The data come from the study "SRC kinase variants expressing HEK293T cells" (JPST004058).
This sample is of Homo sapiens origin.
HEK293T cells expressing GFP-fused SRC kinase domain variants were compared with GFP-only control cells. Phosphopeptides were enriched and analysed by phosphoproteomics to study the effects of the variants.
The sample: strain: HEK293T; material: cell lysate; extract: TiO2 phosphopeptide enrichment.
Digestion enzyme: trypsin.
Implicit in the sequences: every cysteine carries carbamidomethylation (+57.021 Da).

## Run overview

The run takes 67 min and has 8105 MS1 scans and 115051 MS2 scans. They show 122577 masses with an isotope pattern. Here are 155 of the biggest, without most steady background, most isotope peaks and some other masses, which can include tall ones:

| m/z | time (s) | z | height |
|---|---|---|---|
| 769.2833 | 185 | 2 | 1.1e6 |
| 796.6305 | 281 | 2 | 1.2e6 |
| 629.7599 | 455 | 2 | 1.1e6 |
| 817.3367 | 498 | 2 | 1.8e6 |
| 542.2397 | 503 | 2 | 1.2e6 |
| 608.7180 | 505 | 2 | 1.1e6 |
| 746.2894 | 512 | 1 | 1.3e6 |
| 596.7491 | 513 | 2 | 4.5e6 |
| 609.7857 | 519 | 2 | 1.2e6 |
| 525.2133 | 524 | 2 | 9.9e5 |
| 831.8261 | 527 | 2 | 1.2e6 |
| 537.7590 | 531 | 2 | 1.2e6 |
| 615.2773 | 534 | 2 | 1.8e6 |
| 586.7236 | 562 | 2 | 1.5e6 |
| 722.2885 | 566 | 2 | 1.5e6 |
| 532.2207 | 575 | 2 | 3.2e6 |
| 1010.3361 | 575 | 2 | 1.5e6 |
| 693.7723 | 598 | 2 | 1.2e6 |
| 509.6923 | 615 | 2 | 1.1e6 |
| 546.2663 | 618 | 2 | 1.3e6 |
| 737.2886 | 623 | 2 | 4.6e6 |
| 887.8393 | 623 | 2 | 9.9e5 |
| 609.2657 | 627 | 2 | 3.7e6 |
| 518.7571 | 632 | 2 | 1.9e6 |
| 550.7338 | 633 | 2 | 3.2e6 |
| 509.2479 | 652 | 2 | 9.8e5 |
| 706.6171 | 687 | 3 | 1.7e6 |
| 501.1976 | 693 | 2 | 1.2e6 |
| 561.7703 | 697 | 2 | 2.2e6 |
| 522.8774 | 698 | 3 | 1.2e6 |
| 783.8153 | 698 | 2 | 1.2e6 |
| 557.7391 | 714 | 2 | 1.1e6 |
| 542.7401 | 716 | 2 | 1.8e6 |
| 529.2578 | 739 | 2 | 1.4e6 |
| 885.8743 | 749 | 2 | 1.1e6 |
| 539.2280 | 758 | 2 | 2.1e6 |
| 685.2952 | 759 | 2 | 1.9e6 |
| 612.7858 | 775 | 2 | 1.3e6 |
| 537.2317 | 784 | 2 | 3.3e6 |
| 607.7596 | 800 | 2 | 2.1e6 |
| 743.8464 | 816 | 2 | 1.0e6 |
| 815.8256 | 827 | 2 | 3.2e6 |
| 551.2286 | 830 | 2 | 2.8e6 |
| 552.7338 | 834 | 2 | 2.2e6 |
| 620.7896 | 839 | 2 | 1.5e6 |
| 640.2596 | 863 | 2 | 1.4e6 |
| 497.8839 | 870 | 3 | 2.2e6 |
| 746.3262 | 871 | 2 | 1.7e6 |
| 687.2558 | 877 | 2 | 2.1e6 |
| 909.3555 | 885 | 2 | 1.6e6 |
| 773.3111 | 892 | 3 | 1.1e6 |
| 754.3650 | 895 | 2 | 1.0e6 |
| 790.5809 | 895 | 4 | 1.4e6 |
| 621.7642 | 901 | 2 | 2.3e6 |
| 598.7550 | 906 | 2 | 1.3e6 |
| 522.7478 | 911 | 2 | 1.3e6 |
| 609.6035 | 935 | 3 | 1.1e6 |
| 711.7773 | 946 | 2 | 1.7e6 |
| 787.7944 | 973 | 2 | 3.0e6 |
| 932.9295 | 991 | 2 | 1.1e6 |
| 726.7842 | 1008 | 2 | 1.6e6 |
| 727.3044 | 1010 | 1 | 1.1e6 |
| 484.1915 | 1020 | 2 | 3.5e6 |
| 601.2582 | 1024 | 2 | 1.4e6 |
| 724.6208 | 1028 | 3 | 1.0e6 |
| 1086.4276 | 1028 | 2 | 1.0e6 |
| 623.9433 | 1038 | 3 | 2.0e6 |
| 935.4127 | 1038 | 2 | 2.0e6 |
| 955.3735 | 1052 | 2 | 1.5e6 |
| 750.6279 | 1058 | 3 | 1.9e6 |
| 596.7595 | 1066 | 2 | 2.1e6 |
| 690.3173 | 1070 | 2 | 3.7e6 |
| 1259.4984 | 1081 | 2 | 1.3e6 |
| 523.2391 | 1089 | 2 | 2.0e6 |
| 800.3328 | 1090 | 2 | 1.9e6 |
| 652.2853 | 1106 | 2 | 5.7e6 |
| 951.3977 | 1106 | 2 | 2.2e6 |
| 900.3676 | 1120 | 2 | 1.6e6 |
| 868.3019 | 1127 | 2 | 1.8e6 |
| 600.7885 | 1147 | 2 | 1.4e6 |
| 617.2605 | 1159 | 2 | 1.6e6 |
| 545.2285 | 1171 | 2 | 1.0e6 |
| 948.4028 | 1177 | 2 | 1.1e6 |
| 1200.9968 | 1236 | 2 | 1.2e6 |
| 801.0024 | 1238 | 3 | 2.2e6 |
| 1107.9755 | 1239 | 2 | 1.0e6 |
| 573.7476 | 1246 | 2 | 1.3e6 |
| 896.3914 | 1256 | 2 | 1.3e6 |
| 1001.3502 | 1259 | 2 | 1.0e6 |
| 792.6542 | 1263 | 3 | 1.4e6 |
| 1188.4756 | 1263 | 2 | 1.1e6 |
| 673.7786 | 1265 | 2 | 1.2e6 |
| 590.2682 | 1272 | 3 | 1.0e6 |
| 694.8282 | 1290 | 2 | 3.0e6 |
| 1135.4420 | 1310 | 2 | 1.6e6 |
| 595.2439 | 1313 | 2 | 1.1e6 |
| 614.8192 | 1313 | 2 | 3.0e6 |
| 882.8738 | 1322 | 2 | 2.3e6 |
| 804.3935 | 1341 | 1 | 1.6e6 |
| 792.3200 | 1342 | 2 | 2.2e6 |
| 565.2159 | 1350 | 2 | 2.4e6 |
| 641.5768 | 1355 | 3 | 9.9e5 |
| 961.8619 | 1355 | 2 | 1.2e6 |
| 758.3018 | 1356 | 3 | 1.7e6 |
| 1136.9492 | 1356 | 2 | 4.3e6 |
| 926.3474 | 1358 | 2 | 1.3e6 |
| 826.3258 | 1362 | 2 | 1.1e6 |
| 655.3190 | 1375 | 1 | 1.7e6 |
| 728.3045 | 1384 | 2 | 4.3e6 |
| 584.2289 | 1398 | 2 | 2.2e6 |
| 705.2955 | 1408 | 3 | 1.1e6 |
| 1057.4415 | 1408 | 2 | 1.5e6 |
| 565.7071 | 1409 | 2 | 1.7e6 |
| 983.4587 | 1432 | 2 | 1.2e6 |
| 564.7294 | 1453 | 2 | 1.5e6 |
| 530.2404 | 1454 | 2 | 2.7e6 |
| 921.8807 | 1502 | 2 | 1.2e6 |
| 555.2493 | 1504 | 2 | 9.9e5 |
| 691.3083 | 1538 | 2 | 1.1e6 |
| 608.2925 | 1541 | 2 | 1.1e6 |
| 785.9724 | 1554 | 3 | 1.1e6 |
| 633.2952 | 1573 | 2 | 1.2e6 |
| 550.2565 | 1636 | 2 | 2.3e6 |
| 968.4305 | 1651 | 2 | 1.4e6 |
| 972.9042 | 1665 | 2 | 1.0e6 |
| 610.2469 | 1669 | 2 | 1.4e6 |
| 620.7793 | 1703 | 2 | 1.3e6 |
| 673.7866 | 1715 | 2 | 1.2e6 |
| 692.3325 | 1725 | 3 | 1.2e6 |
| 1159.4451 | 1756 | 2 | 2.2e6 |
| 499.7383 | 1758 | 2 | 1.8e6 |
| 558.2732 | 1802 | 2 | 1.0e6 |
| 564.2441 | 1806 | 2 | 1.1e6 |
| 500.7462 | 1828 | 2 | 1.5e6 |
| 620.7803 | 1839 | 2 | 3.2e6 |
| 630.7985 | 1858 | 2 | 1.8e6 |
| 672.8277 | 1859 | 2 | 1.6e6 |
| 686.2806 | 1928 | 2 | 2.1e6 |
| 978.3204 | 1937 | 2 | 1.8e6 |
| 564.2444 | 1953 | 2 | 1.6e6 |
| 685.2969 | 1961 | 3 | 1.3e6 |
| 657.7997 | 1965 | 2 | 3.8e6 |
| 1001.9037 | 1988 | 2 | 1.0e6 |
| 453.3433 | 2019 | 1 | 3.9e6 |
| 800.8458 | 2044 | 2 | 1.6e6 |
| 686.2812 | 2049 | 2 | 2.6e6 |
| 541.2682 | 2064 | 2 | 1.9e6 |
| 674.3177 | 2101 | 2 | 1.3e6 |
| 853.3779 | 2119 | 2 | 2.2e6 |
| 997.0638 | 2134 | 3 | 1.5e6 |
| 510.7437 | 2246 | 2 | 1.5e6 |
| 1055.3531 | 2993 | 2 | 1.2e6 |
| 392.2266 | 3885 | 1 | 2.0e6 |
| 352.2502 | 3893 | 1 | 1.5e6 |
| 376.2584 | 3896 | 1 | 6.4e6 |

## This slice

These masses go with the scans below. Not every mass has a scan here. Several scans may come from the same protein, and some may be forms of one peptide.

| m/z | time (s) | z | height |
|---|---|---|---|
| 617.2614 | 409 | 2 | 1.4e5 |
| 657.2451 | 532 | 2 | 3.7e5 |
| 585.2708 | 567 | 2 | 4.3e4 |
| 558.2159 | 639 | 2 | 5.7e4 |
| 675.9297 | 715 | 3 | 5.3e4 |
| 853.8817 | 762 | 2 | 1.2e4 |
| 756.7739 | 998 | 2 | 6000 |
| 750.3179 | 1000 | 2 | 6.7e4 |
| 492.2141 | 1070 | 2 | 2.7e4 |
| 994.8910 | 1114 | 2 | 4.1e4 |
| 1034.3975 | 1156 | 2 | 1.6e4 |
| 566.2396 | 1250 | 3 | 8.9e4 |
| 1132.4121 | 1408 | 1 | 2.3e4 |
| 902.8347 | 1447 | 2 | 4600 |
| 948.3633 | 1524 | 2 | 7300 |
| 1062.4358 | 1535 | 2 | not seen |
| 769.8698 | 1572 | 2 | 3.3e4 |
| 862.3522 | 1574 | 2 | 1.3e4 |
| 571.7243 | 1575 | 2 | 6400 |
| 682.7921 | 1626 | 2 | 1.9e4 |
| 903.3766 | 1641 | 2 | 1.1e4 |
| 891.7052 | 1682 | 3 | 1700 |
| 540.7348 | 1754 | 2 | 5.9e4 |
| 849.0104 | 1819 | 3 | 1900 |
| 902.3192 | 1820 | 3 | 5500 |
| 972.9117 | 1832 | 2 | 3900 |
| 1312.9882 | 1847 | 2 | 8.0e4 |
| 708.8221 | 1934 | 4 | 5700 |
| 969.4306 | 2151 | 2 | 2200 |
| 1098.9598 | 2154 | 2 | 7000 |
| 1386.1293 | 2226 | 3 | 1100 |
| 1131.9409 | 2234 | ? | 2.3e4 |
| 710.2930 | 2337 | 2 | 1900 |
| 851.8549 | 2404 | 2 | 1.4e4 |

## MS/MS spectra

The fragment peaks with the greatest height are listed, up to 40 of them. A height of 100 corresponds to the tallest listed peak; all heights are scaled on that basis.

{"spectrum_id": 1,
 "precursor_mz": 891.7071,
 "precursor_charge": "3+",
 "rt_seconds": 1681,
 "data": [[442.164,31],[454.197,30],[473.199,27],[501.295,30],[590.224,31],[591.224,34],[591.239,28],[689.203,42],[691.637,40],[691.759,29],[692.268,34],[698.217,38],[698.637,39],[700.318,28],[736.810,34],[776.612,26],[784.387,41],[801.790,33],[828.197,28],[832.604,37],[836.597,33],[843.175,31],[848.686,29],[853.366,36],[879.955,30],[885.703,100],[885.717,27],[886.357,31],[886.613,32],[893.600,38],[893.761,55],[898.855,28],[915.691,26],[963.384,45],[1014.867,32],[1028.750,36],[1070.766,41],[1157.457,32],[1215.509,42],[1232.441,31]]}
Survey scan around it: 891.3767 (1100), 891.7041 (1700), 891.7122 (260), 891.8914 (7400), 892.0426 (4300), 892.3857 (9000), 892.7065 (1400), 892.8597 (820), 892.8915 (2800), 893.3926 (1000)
ID: ENVEYIEREESDGEY[+79.9663]DEFGRK
Confidence in the match: good, 90%
Runners-up: none
Interpreted peaks: y11++ at 691.759, y14++ at 898.855, y15++ at 963.384, y19++ at 1215.509, y20+++ at 848.686, b18++ at 1157.457, b4-H2O at 454.197, precursor-H2O+++ at 885.703

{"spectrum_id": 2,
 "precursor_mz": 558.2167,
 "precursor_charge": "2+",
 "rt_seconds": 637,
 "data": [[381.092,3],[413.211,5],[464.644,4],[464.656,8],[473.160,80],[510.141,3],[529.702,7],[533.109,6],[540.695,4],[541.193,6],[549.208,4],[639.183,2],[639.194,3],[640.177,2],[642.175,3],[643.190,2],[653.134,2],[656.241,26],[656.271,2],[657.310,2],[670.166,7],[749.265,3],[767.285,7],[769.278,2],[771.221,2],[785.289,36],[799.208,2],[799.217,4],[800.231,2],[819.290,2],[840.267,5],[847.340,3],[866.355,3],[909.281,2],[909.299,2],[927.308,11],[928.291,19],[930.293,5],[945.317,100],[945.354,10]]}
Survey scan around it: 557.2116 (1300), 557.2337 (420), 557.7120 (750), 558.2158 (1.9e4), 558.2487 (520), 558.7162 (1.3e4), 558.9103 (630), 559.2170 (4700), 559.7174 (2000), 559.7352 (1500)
ID: GICEY[+79.9663]HEK
Confidence in the match: firm, 99%
Runners-up: none
Interpreted peaks: y3 at 413.211, y4 at 656.241, y5 at 785.289, y6 at 945.317, y6++ at 473.160, y7++ at 529.702, b6 at 840.267, y5-H2O at 767.285, y6-H2O at 927.308, y6-NH3 at 928.291, y6-NH3++ at 464.644, precursor-H2O++ at 549.208, internal Y[+79.9663]H at 381.092, internal CEY[+79.9663] at 533.109, internal EY[+79.9663]HE at 639.183, internal CEY[+79.9663]H at 670.166

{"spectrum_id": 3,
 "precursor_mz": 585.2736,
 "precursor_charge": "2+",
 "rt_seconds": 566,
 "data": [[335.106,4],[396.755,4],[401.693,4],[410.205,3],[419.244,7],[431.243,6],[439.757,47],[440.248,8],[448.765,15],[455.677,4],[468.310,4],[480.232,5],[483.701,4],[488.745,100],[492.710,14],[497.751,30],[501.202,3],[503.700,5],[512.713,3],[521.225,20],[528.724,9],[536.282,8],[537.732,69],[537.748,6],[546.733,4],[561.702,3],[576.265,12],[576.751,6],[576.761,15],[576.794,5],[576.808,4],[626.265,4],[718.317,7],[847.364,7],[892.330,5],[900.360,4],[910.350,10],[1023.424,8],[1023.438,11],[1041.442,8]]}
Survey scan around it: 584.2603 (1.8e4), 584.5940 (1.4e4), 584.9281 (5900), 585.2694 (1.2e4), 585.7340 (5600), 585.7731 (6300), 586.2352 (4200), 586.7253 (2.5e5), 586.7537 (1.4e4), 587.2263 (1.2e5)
ID: KGHEY[+79.9663]TNIK
Confidence in the match: firm, 99%
Runners-up: none
Interpreted peaks: y5 at 718.317, y6 at 847.364, y7++ at 492.710, y8 at 1041.442, y8++ at 521.225, b7 at 910.350, b7++ at 455.677, b8 at 1023.424, y7-H2O++ at 483.701, y8-NH3++ at 512.713, b7-H2O at 892.330, b8-NH3++ at 503.700, precursor-H3PO4++ at 536.282, precursor-H2O++ at 576.265, precursor-NH3++ at 576.761

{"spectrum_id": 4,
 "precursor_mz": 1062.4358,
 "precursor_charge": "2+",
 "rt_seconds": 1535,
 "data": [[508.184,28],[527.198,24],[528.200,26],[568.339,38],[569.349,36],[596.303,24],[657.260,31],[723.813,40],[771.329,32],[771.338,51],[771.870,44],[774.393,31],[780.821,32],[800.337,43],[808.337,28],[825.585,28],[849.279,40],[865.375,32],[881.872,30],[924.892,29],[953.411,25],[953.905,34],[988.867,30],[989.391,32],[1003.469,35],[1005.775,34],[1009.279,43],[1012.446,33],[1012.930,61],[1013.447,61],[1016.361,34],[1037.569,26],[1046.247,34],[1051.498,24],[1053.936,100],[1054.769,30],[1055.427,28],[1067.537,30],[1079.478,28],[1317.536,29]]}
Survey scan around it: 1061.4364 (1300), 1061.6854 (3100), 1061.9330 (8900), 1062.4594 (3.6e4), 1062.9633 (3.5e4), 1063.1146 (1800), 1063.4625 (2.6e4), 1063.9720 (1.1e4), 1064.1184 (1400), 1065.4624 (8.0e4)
ID: SMGSYGPQGGQY[+79.9663]GPQGGYPR
Confidence in the match: tentative, 45%
Runners-up: none
Interpreted peaks: y7 at 774.393, y14++ at 771.329, y17++ at 924.892, y18++ at 953.411, b8 at 808.337, b5-H2O at 508.184, precursor-H3PO4++ at 1013.447, precursor-NH3++ at 1053.936, y18++ isotope at 953.905

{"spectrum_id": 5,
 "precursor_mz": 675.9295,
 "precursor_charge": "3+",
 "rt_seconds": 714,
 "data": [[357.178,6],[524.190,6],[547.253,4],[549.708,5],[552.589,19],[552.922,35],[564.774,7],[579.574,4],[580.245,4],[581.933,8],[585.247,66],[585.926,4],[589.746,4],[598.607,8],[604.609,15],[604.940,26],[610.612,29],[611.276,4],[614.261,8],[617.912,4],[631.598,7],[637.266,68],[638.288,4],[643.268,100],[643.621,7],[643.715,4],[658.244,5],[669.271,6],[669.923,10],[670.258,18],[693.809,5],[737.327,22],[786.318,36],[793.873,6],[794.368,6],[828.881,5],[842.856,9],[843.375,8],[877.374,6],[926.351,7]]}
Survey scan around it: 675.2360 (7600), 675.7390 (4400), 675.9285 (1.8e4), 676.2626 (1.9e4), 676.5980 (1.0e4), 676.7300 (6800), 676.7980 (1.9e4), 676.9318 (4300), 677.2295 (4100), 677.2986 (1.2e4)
ID: SSS[+79.9663]ISEEKGDS[+79.9663]DDEKPR
Confidence in the match: speculative, 35%
Runners-up: S[+79.9663]SSISEEKGDS[+79.9663]DDEKPR (speculative, 30%); SS[+79.9663]SISEEKGDS[+79.9663]DDEKPR (speculative, 25%)
Localization is not certain.
Interpreted peaks, assuming the first: y7 at 926.351, y9++ at 549.708, y13++ at 786.318, y14++ at 842.856, y10-H3PO4++ at 564.774, y11-H2O++ at 669.271, y12-H3PO4++ at 693.809, y13-H3PO4++ at 737.327, y14-H3PO4++ at 793.873, y15-H3PO4++ at 877.374, b4-H3PO4 at 357.178, precursor-H3PO4+++ at 643.268, precursor-H2O+++ at 669.923, precursor-NH3+++ at 670.258, y14-H3PO4++ isotope at 794.368

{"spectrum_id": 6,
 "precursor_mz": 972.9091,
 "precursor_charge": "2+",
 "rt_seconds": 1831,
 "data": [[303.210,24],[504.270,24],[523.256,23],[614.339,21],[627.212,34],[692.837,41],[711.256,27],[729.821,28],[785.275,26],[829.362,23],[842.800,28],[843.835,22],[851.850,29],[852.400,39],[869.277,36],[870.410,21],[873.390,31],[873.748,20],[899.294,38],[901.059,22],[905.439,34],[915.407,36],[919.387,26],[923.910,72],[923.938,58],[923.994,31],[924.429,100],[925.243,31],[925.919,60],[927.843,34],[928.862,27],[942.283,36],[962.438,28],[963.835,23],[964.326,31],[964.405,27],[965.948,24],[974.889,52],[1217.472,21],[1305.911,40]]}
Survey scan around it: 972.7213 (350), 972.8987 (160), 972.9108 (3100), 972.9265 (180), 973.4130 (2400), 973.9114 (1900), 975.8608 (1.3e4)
ID: LFQQIY[+79.9663]S[+79.9663]DGSDEVKR
Confidence in the match: good, 85%
Runners-up: none
Interpreted peaks: y2 at 303.210, y8 at 905.439, b6 at 873.390, y10-H3PO4 at 1217.472, y12-H3PO4++ at 729.821, precursor-H3PO4++ at 923.910, precursor-NH3++ at 964.405

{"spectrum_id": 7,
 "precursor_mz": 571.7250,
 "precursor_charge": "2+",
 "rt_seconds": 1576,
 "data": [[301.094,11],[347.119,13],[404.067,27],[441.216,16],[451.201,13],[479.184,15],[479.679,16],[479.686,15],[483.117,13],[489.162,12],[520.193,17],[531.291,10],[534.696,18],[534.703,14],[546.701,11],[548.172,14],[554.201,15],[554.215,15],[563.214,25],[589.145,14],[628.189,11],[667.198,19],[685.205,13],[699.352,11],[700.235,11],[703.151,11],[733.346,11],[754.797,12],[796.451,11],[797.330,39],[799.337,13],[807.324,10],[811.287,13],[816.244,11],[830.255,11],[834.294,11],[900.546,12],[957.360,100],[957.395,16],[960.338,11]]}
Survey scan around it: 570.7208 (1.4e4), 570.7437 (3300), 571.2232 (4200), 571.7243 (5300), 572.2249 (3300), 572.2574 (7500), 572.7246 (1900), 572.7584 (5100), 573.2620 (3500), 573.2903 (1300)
ID: GQCY[+79.9663]LYMK
Confidence in the match: firm, 99%
Runners-up: none
Interpreted peaks: y3 at 441.216, y5 at 797.330, y6 at 957.360, y6++ at 479.184, b4 at 589.145, y7-NH3++ at 534.703, b5-NH3 at 685.205, precursor-NH3++ at 563.214, y6++ isotope at 479.686

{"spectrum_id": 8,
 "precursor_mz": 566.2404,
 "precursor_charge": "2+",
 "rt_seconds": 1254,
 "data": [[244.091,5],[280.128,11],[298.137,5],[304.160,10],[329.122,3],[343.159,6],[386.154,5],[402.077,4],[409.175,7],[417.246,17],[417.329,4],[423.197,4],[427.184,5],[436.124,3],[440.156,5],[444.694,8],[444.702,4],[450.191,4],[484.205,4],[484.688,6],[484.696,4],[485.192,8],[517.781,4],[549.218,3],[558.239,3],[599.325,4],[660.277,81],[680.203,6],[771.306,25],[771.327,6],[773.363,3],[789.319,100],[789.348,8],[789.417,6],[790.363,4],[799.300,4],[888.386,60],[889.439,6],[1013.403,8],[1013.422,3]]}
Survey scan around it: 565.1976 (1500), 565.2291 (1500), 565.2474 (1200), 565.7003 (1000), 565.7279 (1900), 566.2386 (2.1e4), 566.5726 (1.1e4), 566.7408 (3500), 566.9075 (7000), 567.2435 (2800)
ID: ENVEY[+79.9663]IER
Confidence in the match: firm, 99%
Runners-up: none
Interpreted peaks: y2 at 304.160, y3 at 417.246, y4 at 660.277, y5 at 789.319, y6 at 888.386, y6++ at 444.694, b2 at 244.091, b3 at 343.159, y5-H2O at 771.306, y5-H2O++ at 386.154

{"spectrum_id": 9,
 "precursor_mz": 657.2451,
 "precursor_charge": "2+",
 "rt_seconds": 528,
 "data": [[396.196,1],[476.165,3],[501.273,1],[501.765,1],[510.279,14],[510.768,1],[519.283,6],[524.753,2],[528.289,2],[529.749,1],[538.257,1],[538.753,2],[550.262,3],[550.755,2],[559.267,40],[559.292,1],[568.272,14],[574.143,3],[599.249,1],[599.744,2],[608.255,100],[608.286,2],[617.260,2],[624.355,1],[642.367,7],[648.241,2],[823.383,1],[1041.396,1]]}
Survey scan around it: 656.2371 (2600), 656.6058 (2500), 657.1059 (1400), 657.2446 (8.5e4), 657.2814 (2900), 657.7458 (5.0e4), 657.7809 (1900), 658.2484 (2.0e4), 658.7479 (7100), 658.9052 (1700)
ID: S[+79.9663]RS[+79.9663]T[+79.9663]PVRDR
Confidence in the match: good, 95%
Runners-up: none
Interpreted peaks: y5 at 642.367, y6 at 823.383, y4-NH3 at 528.289, y5-H2O at 624.355, y8-H3PO4++ at 524.753, b4-H3PO4 at 574.143, b8-H3PO4 at 1041.396, precursor-H3PO4++ at 608.255, precursor-H2O++ at 648.241

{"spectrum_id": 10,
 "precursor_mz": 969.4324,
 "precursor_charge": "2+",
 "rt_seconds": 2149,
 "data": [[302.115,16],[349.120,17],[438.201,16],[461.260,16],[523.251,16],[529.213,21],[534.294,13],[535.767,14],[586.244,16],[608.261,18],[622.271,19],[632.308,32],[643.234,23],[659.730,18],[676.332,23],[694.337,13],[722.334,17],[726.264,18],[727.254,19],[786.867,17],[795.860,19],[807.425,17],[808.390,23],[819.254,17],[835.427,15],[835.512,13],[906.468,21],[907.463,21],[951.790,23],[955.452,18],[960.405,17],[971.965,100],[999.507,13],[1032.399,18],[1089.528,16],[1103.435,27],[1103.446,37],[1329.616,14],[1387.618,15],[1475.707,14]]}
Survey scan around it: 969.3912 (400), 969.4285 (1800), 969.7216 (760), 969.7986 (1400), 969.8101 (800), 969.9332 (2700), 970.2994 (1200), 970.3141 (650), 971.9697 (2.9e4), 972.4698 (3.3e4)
ID: YSDVSGLLANY[+79.9663]TDPQSK
Confidence in the match: fair, 80%
Runners-up: YSDVSGLLANYTDPQS[+79.9663]K (speculative, 5%)
Localization is not certain.
Interpreted peaks, assuming the first: y8 at 1032.399, y9 at 1103.446, y11 at 1329.616, y14++ at 786.867, b7 at 722.334, b8 at 835.427, b9 at 906.468, a8 at 807.425, b9 isotope at 907.463

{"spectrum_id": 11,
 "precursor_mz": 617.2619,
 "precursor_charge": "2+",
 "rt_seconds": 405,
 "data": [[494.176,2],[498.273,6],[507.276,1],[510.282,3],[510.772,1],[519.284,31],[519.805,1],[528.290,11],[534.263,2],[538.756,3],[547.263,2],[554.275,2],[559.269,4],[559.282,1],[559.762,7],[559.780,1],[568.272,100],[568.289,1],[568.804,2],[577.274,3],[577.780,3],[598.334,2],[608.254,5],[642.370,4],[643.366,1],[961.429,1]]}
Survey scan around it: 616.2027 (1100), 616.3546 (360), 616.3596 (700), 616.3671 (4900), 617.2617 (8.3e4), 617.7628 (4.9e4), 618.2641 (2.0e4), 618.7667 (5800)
ID: S[+79.9663]RST[+79.9663]PVRDR
Confidence in the match: tentative, 45%
Runners-up: S[+79.9663]RS[+79.9663]TPVRDR (speculative, 30%); SRS[+79.9663]T[+79.9663]PVRDR (speculative, 15%)
Localization is not certain.
Interpreted peaks, assuming the first: y5 at 642.370, y4-NH3 at 528.290, b4-H3PO4 at 494.176, b8-H3PO4 at 961.429, precursor-H3PO4++ at 568.272, precursor-H2O++ at 608.254

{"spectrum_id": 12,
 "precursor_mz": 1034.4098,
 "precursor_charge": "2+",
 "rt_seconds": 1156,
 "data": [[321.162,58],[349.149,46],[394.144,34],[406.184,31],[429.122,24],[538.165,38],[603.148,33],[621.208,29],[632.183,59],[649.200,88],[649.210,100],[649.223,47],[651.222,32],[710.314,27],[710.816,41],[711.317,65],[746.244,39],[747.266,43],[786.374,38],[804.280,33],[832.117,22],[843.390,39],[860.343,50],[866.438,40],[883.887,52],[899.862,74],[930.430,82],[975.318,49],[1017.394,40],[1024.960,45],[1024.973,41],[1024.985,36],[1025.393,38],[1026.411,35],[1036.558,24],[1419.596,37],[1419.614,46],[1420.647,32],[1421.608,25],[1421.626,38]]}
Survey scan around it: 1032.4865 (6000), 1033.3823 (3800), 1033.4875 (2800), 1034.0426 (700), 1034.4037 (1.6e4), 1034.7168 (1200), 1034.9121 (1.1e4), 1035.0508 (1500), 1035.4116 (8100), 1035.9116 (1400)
ID: GYQGY[+79.9663]PGGDYSGGPQDGGAGK
Confidence in the match: fair, 65%
Runners-up: GY[+79.9663]QGYPGGDYSGGPQDGGAGK (speculative, 25%)
Localization is not certain.
Interpreted peaks, assuming the first: y9 at 786.374, y10 at 843.390, y11 at 930.430, y16 at 1419.614, y16++ at 710.314, y18++ at 860.343, b3 at 349.149, b5 at 649.200, b6 at 746.244, b9 at 975.318, b5-NH3 at 632.183, a5 at 621.208, precursor-H2O++ at 1025.393, y16++ isotope at 710.816, y16++ 2nd isotope at 711.317

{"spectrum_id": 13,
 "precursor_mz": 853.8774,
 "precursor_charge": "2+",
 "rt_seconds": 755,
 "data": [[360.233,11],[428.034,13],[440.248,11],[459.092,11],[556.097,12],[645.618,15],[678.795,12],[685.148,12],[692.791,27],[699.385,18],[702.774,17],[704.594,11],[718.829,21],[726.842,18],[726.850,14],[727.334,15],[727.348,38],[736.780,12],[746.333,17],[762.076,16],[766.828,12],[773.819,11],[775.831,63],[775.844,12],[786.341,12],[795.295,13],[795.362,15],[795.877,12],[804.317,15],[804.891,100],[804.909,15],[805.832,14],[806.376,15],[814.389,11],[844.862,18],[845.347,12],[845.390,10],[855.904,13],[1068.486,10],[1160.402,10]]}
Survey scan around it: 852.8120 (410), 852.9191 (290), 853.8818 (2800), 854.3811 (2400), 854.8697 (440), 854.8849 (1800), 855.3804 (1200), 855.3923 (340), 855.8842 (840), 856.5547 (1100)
ID: GVPAGNS[+79.9663]DTEGGQPGRK
Confidence in the match: speculative, 35%
Runners-up: GVPAGNSDT[+79.9663]EGGQPGRK (speculative, 25%)
Localization is not certain.
Interpreted peaks, assuming the first: y3 at 360.233, y7 at 699.385, y15++ at 775.831, y15-H3PO4++ at 726.842, y15-H2O++ at 766.828, precursor-H3PO4++ at 804.891, precursor-H2O++ at 844.862

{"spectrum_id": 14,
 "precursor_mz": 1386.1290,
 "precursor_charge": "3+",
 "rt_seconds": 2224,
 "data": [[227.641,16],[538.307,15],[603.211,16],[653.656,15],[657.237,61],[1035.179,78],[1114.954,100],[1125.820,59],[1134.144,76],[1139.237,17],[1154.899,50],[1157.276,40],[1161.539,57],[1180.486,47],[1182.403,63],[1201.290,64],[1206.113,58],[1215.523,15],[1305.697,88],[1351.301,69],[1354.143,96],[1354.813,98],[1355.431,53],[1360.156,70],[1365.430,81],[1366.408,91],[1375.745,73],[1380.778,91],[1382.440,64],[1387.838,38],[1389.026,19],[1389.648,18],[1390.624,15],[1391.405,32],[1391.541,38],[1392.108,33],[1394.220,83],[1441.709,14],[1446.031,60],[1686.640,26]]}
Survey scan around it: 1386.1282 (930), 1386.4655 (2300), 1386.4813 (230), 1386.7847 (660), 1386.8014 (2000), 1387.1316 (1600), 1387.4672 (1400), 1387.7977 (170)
ID: unidentified

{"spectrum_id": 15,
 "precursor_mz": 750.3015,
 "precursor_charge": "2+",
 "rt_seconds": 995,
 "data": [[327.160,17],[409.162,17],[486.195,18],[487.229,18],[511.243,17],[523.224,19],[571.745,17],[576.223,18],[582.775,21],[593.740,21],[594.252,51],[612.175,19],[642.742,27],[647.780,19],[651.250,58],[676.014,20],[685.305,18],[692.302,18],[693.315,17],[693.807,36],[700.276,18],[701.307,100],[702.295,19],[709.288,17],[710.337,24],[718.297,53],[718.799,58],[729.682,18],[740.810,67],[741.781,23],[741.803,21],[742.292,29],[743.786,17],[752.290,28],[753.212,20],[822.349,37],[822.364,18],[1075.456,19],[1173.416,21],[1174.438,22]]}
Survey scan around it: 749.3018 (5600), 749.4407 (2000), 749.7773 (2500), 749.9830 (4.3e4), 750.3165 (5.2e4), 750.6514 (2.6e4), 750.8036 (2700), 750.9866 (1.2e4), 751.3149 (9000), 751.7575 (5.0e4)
ID: TPQPSS[+79.9663]PMDQM[+15.9949]GK
Confidence in the match: fair, 70%
Runners-up: TPQPS[+79.9663]SPMDQM[+15.9949]GK (speculative, 15%)
Localization is not certain.
Interpreted peaks, assuming the first: y5 at 594.252, y7 at 822.349, y10 at 1173.416, y11++ at 651.250, b3 at 327.160, b5 at 511.243, y10-H3PO4 at 1075.456, y11-NH3++ at 642.742, precursor-H3PO4++ at 701.307, precursor-CH4SO++ at 718.297, precursor-NH3++ at 741.781, precursor-CH4SO++ isotope at 718.799

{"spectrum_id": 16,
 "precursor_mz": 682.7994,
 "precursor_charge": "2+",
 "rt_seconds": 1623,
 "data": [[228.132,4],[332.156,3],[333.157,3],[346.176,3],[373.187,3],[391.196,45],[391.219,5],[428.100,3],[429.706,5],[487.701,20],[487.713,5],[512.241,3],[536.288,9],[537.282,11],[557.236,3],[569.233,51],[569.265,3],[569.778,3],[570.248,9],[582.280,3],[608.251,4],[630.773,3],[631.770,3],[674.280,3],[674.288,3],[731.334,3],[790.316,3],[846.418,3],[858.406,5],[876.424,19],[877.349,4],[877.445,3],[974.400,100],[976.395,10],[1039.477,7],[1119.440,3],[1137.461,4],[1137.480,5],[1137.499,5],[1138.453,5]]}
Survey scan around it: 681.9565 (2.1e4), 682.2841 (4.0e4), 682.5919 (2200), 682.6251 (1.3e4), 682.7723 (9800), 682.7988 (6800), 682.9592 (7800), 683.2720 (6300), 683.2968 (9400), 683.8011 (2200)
ID: NLYPSSS[+79.9663]PYTR
Confidence in the match: fair, 80%
Runners-up: NLYPSS[+79.9663]SPYTR (speculative, 15%)
Localization is not certain.
Interpreted peaks, assuming the first: y4 at 536.288, y6 at 790.316, y7 at 877.349, y8 at 974.400, y8++ at 487.701, y9 at 1137.461, y9++ at 569.233, b2 at 228.132, b3 at 391.196, y8-H3PO4 at 876.424, y9-H3PO4 at 1039.477, y9-H2O at 1119.440, b3-H2O at 373.187, b7-H3PO4 at 731.334, precursor-NH3++ at 674.288

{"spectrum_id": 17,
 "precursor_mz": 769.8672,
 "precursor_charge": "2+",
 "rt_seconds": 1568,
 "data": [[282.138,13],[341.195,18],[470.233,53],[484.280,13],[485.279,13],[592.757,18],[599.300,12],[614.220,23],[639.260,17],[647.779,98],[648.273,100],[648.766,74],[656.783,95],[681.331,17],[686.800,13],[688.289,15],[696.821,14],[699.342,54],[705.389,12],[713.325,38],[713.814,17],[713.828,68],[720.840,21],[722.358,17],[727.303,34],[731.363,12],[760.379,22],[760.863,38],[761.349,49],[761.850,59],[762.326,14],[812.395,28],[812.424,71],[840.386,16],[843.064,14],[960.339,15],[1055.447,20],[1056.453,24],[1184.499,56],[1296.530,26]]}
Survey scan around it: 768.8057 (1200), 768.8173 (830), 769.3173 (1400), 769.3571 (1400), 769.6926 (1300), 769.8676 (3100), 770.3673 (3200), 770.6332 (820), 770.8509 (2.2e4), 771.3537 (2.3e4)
ID: ILQEY[+79.9663]ITQEGHK
Confidence in the match: firm, 99%
Runners-up: none
Interpreted peaks: y3 at 341.195, y4 at 470.233, y6 at 699.342, y7 at 812.424, y8 at 1055.447, y9 at 1184.499, y9++ at 592.757, y10++ at 656.783, y11++ at 713.325, b4 at 484.280, b5 at 727.303, b6 at 840.386, b11++ at 696.821, y6-H2O at 681.331, y10-H2O++ at 647.779, y10-NH3++ at 648.273, b11-NH3++ at 688.289, a6 at 812.395, precursor-H2O++ at 760.863, precursor-NH3++ at 761.349, internal LQEY[+79.9663] at 614.220, precursor-NH3++ isotope at 761.850, y8 isotope at 1056.453

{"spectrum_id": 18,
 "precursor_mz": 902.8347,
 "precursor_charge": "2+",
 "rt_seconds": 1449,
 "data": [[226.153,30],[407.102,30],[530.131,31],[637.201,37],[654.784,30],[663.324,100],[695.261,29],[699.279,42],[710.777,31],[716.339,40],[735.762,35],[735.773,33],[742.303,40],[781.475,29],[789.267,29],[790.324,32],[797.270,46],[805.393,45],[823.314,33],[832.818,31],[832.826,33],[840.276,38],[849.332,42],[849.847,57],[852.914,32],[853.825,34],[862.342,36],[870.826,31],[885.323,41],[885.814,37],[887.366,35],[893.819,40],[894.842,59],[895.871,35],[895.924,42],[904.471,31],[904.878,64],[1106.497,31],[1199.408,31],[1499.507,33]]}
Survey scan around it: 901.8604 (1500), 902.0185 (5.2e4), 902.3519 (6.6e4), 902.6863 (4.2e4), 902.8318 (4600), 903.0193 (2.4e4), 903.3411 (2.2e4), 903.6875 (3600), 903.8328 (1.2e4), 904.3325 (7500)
ID: no peptide assigned

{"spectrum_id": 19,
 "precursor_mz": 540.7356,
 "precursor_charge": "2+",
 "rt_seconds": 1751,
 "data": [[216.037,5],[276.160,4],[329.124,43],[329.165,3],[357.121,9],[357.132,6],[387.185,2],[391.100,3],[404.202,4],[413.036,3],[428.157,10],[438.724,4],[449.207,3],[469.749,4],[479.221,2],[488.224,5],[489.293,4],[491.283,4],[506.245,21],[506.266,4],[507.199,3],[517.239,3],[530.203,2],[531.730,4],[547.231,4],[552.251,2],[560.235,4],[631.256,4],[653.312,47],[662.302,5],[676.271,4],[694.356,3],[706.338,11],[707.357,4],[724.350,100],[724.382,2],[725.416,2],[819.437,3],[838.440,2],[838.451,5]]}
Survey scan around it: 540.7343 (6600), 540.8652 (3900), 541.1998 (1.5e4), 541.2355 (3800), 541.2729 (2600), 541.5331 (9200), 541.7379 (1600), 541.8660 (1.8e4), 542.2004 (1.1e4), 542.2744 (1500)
ID: Y[+79.9663]LAFTEEK
Confidence in the match: firm, 99%
Runners-up: none
Interpreted peaks: y4 at 506.245, y5 at 653.312, y6 at 724.350, b2 at 357.121, b3 at 428.157, b5 at 676.271, y3-H2O at 387.185, y6-H2O at 706.338, a2 at 329.124, precursor-H2O++ at 531.730

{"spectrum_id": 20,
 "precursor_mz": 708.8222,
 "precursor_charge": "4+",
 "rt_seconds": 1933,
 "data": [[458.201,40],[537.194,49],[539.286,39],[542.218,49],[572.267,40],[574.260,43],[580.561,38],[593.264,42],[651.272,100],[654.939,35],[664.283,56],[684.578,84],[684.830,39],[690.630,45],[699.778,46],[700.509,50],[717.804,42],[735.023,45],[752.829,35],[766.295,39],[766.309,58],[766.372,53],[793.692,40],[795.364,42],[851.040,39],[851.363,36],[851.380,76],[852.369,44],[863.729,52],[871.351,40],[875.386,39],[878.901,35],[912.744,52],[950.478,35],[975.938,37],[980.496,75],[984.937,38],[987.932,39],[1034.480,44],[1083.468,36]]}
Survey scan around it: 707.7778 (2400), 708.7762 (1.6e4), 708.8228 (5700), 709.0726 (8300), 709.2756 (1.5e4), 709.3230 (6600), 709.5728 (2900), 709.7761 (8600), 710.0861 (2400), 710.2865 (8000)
ID: unknown

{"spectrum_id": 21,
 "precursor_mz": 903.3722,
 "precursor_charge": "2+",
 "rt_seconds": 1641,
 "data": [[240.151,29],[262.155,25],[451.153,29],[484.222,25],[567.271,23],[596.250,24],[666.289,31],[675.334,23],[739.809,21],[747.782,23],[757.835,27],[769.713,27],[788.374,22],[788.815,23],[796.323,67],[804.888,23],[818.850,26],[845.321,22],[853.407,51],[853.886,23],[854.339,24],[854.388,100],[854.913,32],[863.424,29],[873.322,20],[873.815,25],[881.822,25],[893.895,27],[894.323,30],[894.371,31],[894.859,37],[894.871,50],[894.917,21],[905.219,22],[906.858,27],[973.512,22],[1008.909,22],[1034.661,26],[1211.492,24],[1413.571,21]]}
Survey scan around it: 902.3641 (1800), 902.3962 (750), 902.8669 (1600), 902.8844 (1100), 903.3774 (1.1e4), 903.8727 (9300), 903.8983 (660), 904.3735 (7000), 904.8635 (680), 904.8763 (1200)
ID: VDENHSEFTLY[+79.9663]ESR
Confidence in the match: tentative, 45%
Runners-up: VDENHS[+79.9663]EFTLYESR (speculative, 10%)
Localization is not certain.
Interpreted peaks, assuming the first: y2 at 262.155, y9 at 1211.492, y12++ at 796.323, y13-NH3++ at 845.321, precursor-H3PO4++ at 854.388, precursor-H2O++ at 894.371, precursor-NH3++ at 894.859, precursor-H2O++ isotope at 894.871

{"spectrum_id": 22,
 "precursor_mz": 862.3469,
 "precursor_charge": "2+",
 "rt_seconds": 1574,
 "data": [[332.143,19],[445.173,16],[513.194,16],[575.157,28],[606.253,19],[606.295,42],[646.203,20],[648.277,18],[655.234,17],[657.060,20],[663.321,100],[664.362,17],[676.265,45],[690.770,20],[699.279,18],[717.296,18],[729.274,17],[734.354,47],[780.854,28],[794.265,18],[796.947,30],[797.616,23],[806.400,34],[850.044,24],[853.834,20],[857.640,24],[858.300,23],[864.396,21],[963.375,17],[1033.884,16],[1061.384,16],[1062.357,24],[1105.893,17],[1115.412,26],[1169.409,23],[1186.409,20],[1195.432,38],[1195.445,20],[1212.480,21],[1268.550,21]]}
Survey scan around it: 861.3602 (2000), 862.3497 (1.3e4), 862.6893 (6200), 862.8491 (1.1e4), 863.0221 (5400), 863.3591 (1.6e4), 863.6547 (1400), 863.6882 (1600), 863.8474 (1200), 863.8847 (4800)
ID: YYEGYY[+79.9663]AAGPGYGGR
Confidence in the match: fair, 70%
Runners-up: YYEGY[+79.9663]YAAGPGYGGR (speculative, 20%)
Localization is not certain.
Interpreted peaks, assuming the first: y6 at 606.295, y7 at 663.321, y8 at 734.354, y11++ at 606.253, y13++ at 699.279, b4 at 513.194, b5 at 676.265, b8 at 1061.384, y13-NH3++ at 690.770, precursor-NH3++ at 853.834

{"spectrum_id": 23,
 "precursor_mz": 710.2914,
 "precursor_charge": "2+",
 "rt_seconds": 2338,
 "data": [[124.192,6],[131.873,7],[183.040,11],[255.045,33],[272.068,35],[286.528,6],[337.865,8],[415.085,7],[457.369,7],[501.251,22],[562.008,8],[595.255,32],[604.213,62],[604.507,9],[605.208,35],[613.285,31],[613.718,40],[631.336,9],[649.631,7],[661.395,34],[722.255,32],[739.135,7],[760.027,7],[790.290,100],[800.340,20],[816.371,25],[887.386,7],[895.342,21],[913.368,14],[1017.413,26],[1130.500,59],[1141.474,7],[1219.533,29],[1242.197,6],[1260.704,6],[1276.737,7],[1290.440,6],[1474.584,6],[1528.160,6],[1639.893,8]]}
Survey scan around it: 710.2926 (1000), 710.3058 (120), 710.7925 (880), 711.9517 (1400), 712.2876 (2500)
ID: ECLNLWGY[+79.9663]ER
Confidence in the match: good, 90%
Runners-up: none
Interpreted peaks: y4 at 604.213, y5 at 790.290, y7 at 1017.413, y8 at 1130.500, b6 at 816.371, b2-H2O at 272.068, internal CLNL at 501.251

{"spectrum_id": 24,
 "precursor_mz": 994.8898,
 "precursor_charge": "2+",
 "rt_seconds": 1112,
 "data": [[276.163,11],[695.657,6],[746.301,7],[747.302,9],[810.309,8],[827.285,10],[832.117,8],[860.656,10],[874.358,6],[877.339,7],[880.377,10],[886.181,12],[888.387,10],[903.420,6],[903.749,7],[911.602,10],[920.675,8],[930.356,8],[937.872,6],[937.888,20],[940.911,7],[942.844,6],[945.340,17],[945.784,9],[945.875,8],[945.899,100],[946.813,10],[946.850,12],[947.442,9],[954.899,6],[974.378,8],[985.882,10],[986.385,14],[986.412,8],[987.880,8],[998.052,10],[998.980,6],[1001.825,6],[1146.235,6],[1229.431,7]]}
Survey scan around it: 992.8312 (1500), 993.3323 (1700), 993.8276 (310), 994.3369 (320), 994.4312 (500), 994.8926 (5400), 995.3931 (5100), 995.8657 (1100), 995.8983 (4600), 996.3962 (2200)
ID: DTREEDGADAS[+79.9663]EEDLTR
Confidence in the match: fair, 80%
Runners-up: DTREEDGADASEEDLT[+79.9663]R (speculative, 10%)
Localization is not certain.
Interpreted peaks, assuming the first: y2 at 276.163, b6 at 746.301, b8 at 874.358, y16-H3PO4++ at 888.387, precursor-H3PO4++ at 945.899, precursor-H2O++ at 985.882, precursor-NH3++ at 986.385

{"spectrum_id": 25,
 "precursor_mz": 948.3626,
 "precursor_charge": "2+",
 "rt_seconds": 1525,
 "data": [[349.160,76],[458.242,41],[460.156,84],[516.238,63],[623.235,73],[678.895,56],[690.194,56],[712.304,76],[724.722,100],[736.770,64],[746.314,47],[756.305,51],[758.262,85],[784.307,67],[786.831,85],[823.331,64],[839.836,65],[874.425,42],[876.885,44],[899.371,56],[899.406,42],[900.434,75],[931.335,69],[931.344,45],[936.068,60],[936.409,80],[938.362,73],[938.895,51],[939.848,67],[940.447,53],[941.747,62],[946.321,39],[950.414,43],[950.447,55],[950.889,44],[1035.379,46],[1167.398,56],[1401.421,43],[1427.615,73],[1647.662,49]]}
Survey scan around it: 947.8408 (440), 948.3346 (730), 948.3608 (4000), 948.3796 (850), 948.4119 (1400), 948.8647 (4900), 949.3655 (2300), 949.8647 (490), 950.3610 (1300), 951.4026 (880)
ID: IQNTGDY[+79.9663]YDLY[+79.9663]GGEK
Confidence in the match: tentative, 40%
Runners-up: IQNTGDYY[+79.9663]DLY[+79.9663]GGEK (speculative, 15%)
Localization is not certain.
Interpreted peaks, assuming the first: y6 at 746.314, b8 at 1035.379, precursor-H3PO4++ at 899.371, precursor-NH3++ at 939.848

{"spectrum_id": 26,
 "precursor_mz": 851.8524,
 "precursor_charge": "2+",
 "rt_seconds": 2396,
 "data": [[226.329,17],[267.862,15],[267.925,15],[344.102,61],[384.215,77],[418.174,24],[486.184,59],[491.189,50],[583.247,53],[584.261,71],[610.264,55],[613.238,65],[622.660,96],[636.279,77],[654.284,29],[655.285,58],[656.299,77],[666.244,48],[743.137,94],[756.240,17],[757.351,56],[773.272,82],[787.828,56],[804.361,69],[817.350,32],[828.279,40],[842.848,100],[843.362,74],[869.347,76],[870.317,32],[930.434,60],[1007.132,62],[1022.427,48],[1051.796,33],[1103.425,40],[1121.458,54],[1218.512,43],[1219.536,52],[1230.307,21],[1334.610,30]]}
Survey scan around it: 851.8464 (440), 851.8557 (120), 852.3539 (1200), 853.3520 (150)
ID: QY[+79.9663]IQCLYAFECK
Confidence in the match: firm, 99%
Runners-up: none
Interpreted peaks: y4 at 583.247, y5 at 654.284, y6 at 817.350, y7 at 930.434, y9 at 1218.512, y11++ at 787.828, b4 at 613.238, b5 at 773.272, y3-H2O at 418.174, y5-H2O at 636.279, b5-NH3 at 756.240, b8-NH3 at 1103.425, a2 at 344.102, precursor-H2O++ at 842.848

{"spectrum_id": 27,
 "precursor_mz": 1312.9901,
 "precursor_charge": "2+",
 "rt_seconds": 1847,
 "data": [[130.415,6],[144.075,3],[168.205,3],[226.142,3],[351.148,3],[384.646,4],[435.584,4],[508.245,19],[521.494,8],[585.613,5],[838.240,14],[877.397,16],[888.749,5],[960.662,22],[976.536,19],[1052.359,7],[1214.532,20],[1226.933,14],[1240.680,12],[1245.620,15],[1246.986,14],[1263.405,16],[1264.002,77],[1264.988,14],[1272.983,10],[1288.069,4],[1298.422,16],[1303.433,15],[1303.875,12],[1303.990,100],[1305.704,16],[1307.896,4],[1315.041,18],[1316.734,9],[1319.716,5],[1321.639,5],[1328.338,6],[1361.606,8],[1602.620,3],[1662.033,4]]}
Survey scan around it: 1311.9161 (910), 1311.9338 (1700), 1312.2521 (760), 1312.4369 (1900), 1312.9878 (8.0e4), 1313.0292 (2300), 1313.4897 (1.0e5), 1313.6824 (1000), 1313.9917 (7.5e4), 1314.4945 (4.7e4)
ID: ENVEY[+79.9663]IEREESDGEY[+79.9663]DEFGR
Confidence in the match: speculative, 30%
Runners-up: ENVEYIEREES[+79.9663]DGEY[+79.9663]DEFGR (speculative, 30%)
Localization is not certain.
Interpreted peaks, assuming the first: y4 at 508.245, y8 at 1052.359, precursor-H3PO4++ at 1264.002, precursor-H2O++ at 1303.990

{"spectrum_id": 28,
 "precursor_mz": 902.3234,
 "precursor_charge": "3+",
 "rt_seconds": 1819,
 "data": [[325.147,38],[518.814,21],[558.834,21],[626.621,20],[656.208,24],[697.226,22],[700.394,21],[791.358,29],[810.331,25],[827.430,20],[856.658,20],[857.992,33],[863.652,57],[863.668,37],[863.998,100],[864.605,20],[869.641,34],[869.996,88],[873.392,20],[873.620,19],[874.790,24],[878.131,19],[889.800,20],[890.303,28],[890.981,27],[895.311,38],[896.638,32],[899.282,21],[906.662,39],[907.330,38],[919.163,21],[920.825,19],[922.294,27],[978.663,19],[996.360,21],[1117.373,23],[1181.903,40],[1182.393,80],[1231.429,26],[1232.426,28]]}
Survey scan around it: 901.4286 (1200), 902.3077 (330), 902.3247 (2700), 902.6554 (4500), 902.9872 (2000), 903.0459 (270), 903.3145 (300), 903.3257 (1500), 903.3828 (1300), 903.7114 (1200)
ID: ENVEY[+79.9663]IEREES[+79.9663]DGEY[+79.9663]DEFGR
Confidence in the match: tentative, 55%
Runners-up: none
Interpreted peaks: y13++ at 874.790, y16++ at 1117.373, y17++ at 1181.903, y18++ at 1231.429, b3-H2O at 325.147, b5-H2O at 697.226, precursor-H3PO4+++ at 869.641, precursor-NH3+++ at 896.638

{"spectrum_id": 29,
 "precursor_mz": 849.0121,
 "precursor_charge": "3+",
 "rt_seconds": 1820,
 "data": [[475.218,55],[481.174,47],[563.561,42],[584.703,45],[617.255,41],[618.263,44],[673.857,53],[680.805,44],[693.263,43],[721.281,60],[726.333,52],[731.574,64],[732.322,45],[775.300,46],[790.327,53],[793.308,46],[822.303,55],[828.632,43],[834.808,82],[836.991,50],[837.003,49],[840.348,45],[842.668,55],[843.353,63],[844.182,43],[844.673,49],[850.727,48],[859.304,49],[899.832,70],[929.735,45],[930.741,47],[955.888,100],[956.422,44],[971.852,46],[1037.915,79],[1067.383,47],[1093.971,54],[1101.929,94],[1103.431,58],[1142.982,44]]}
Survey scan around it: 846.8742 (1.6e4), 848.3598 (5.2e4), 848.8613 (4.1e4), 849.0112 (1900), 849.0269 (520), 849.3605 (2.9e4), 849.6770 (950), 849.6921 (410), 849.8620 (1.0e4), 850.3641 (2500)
ID: ENVEYIEREESDGEY[+79.9663]DEFGR
Confidence in the match: tentative, 60%
Runners-up: none
Interpreted peaks: y13++ at 834.808, y15++ at 955.888, y17++ at 1101.929, b14++ at 840.348, b5-H2O at 617.255, b11-H2O++ at 680.805

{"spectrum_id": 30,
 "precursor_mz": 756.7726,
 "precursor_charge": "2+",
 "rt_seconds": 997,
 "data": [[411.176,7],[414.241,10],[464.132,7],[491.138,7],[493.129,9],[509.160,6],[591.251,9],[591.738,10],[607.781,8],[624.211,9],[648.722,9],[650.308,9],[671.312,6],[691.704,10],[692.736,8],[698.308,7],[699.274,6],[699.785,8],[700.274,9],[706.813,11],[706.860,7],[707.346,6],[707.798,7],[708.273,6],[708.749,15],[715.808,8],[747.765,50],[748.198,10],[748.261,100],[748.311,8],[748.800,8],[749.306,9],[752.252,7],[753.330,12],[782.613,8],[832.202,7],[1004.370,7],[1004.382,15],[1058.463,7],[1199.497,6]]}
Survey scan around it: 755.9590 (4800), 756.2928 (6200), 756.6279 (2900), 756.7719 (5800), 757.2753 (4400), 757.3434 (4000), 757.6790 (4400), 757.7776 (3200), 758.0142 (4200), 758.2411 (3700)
ID: QHY[+79.9663]PY[+79.9663]GGPYDR
Confidence in the match: tentative, 50%
Runners-up: QHY[+79.9663]PYGGPY[+79.9663]DR (tentative, 40%)
Localization is not certain.
Interpreted peaks, assuming the first: y8 at 1004.382, y9++ at 624.211, y10++ at 692.736, b3 at 509.160, b3-H2O at 491.138, b5-NH3 at 832.202, precursor-H2O++ at 747.765, precursor-NH3++ at 748.261

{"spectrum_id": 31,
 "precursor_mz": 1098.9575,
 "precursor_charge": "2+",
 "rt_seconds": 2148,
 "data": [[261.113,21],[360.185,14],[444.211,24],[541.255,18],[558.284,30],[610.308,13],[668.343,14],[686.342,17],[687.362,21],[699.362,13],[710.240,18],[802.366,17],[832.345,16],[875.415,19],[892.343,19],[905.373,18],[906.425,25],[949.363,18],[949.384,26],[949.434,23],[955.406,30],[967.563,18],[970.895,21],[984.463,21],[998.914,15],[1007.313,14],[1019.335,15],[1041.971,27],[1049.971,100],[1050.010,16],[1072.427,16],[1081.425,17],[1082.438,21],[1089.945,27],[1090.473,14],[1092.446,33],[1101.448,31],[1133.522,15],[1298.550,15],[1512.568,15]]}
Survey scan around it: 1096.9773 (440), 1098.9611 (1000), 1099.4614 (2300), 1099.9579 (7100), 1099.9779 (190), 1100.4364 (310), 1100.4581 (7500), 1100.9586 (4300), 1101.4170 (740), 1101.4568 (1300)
ID: SNSVGIQDAFNDGS[+79.9663]DSTFQK
Confidence in the match: tentative, 50%
Runners-up: SNSVGIQDAFNDGSDS[+79.9663]TFQK (speculative, 25%); SNSVGIQDAFNDGSDST[+79.9663]FQK (speculative, 15%)
Localization is not certain.
Interpreted peaks, assuming the first: y5 at 610.308, y7 at 892.343, y8 at 949.363, y16++ at 905.373, b6 at 558.284, b7 at 686.342, b11 at 1133.522, y12-H3PO4 at 1298.550, y18-H3PO4++ at 949.434, b6-NH3 at 541.255, b7-H2O at 668.343, precursor-H3PO4++ at 1049.971, precursor-H2O++ at 1089.945

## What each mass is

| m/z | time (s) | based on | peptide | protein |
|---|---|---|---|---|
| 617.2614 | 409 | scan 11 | S[+79.9663]RST[+79.9663]PVRDR (site uncertain) | ACIN1 |
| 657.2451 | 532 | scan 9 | S[+79.9663]RS[+79.9663]T[+79.9663]PVRDR | ACIN1 |
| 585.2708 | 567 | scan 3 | KGHEY[+79.9663]TNIK | PTPN11 |
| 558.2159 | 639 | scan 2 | GICEY[+79.9663]HEK | SUGT1 |
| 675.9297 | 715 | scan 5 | SSS[+79.9663]ISEEKGDS[+79.9663]DDEKPR (site uncertain) | ACIN1 |
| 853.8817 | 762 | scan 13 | GVPAGNS[+79.9663]DTEGGQPGRK (only a guess) | ACIN1, if the peptide is right |
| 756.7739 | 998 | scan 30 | QHY[+79.9663]PY[+79.9663]GGPYDR (site uncertain) | ARID1A |
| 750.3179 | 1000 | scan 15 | TPQPSS[+79.9663]PMDQM[+15.9949]GK (site uncertain) | ARID1A |
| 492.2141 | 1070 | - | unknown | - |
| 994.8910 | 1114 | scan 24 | DTREEDGADAS[+79.9663]EEDLTR (site uncertain) | ERICH1 |
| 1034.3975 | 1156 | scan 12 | GYQGY[+79.9663]PGGDYSGGPQDGGAGK (site uncertain) | ARID1A |
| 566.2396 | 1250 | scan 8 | ENVEY[+79.9663]IER | ZRANB2 |
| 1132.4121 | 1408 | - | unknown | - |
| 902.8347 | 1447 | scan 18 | unknown | - |
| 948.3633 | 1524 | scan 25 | IQNTGDY[+79.9663]YDLY[+79.9663]GGEK (only a guess) | PTPN11, if the peptide is right |
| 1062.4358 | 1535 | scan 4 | SMGSYGPQGGQY[+79.9663]GPQGGYPR (only a guess) | ARID1A, if the peptide is right |
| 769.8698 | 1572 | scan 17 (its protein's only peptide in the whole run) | ILQEY[+79.9663]ITQEGHK | AP1M1 (rests on one peptide) |
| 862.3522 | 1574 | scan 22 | YYEGYY[+79.9663]AAGPGYGGR (site uncertain) | LPP |
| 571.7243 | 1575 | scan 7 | GQCY[+79.9663]LYMK | MAK16 |
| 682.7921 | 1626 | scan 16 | NLYPSSS[+79.9663]PYTR (site uncertain) | SUGT1 |
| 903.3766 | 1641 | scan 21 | VDENHSEFTLY[+79.9663]ESR (only a guess) | ARID1A, if the peptide is right |
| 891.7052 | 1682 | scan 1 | ENVEYIEREESDGEY[+79.9663]DEFGRK | ZRANB2 |
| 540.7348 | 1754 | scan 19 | Y[+79.9663]LAFTEEK | ARID1A |
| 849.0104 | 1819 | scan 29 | ENVEYIEREESDGEY[+79.9663]DEFGR (uncertain) | ZRANB2, if the peptide is right |
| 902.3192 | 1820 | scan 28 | ENVEY[+79.9663]IEREES[+79.9663]DGEY[+79.9663]DEFGR (uncertain) | ZRANB2, if the peptide is right |
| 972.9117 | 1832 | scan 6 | LFQQIY[+79.9663]S[+79.9663]DGSDEVKR | SUGT1 |
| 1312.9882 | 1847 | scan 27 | ENVEY[+79.9663]IEREESDGEY[+79.9663]DEFGR (only a guess) | ZRANB2, if the peptide is right |
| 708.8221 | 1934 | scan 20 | unknown | - |
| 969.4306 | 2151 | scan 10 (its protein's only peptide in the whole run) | YSDVSGLLANY[+79.9663]TDPQSK (site uncertain) | INO80C (rests on one peptide) |
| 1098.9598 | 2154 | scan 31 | SNSVGIQDAFNDGS[+79.9663]DSTFQK (site uncertain) | ARID1A |
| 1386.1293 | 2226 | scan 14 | unknown | - |
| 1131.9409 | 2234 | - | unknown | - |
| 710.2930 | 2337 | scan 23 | ECLNLWGY[+79.9663]ER | METTL3 |
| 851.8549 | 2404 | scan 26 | QY[+79.9663]IQCLYAFECK | ARID1A |

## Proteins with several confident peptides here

- Scans 1 and 8: 2 peptides of Zinc finger Ran-binding domain-containing protein 2 (ZRANB2, O95218). These scans cover residues 110-130 of its 330 residues. Scans 27, 28 and 29 may belong here too.
- Scans 2, 6 and 16: 3 peptides of Protein SGT1 homolog (SUGT1, Q9Y2Z0). These scans cover residues 86-93, 275-285 and 312-326 of its 365 residues.
- Scans 5, 9 and 11: 2 peptides of Apoptotic chromatin condensation inducer in the nucleus (ACIN1, Q9UKV3). These scans cover residues 206-222 and 1329-1337 of its 1341 residues. Scan 13 may belong here too.
- Scans 12, 15, 19, 26, 30 and 31: 6 peptides of AT-rich interactive domain-containing protein 1A (ARID1A, O14497). These scans cover residues 307-327, 377-389, 1027-1034, 1095-1106, 1182-1201 and 1277-1287 of its 2285 residues. Scans 4 and 21 may belong here too.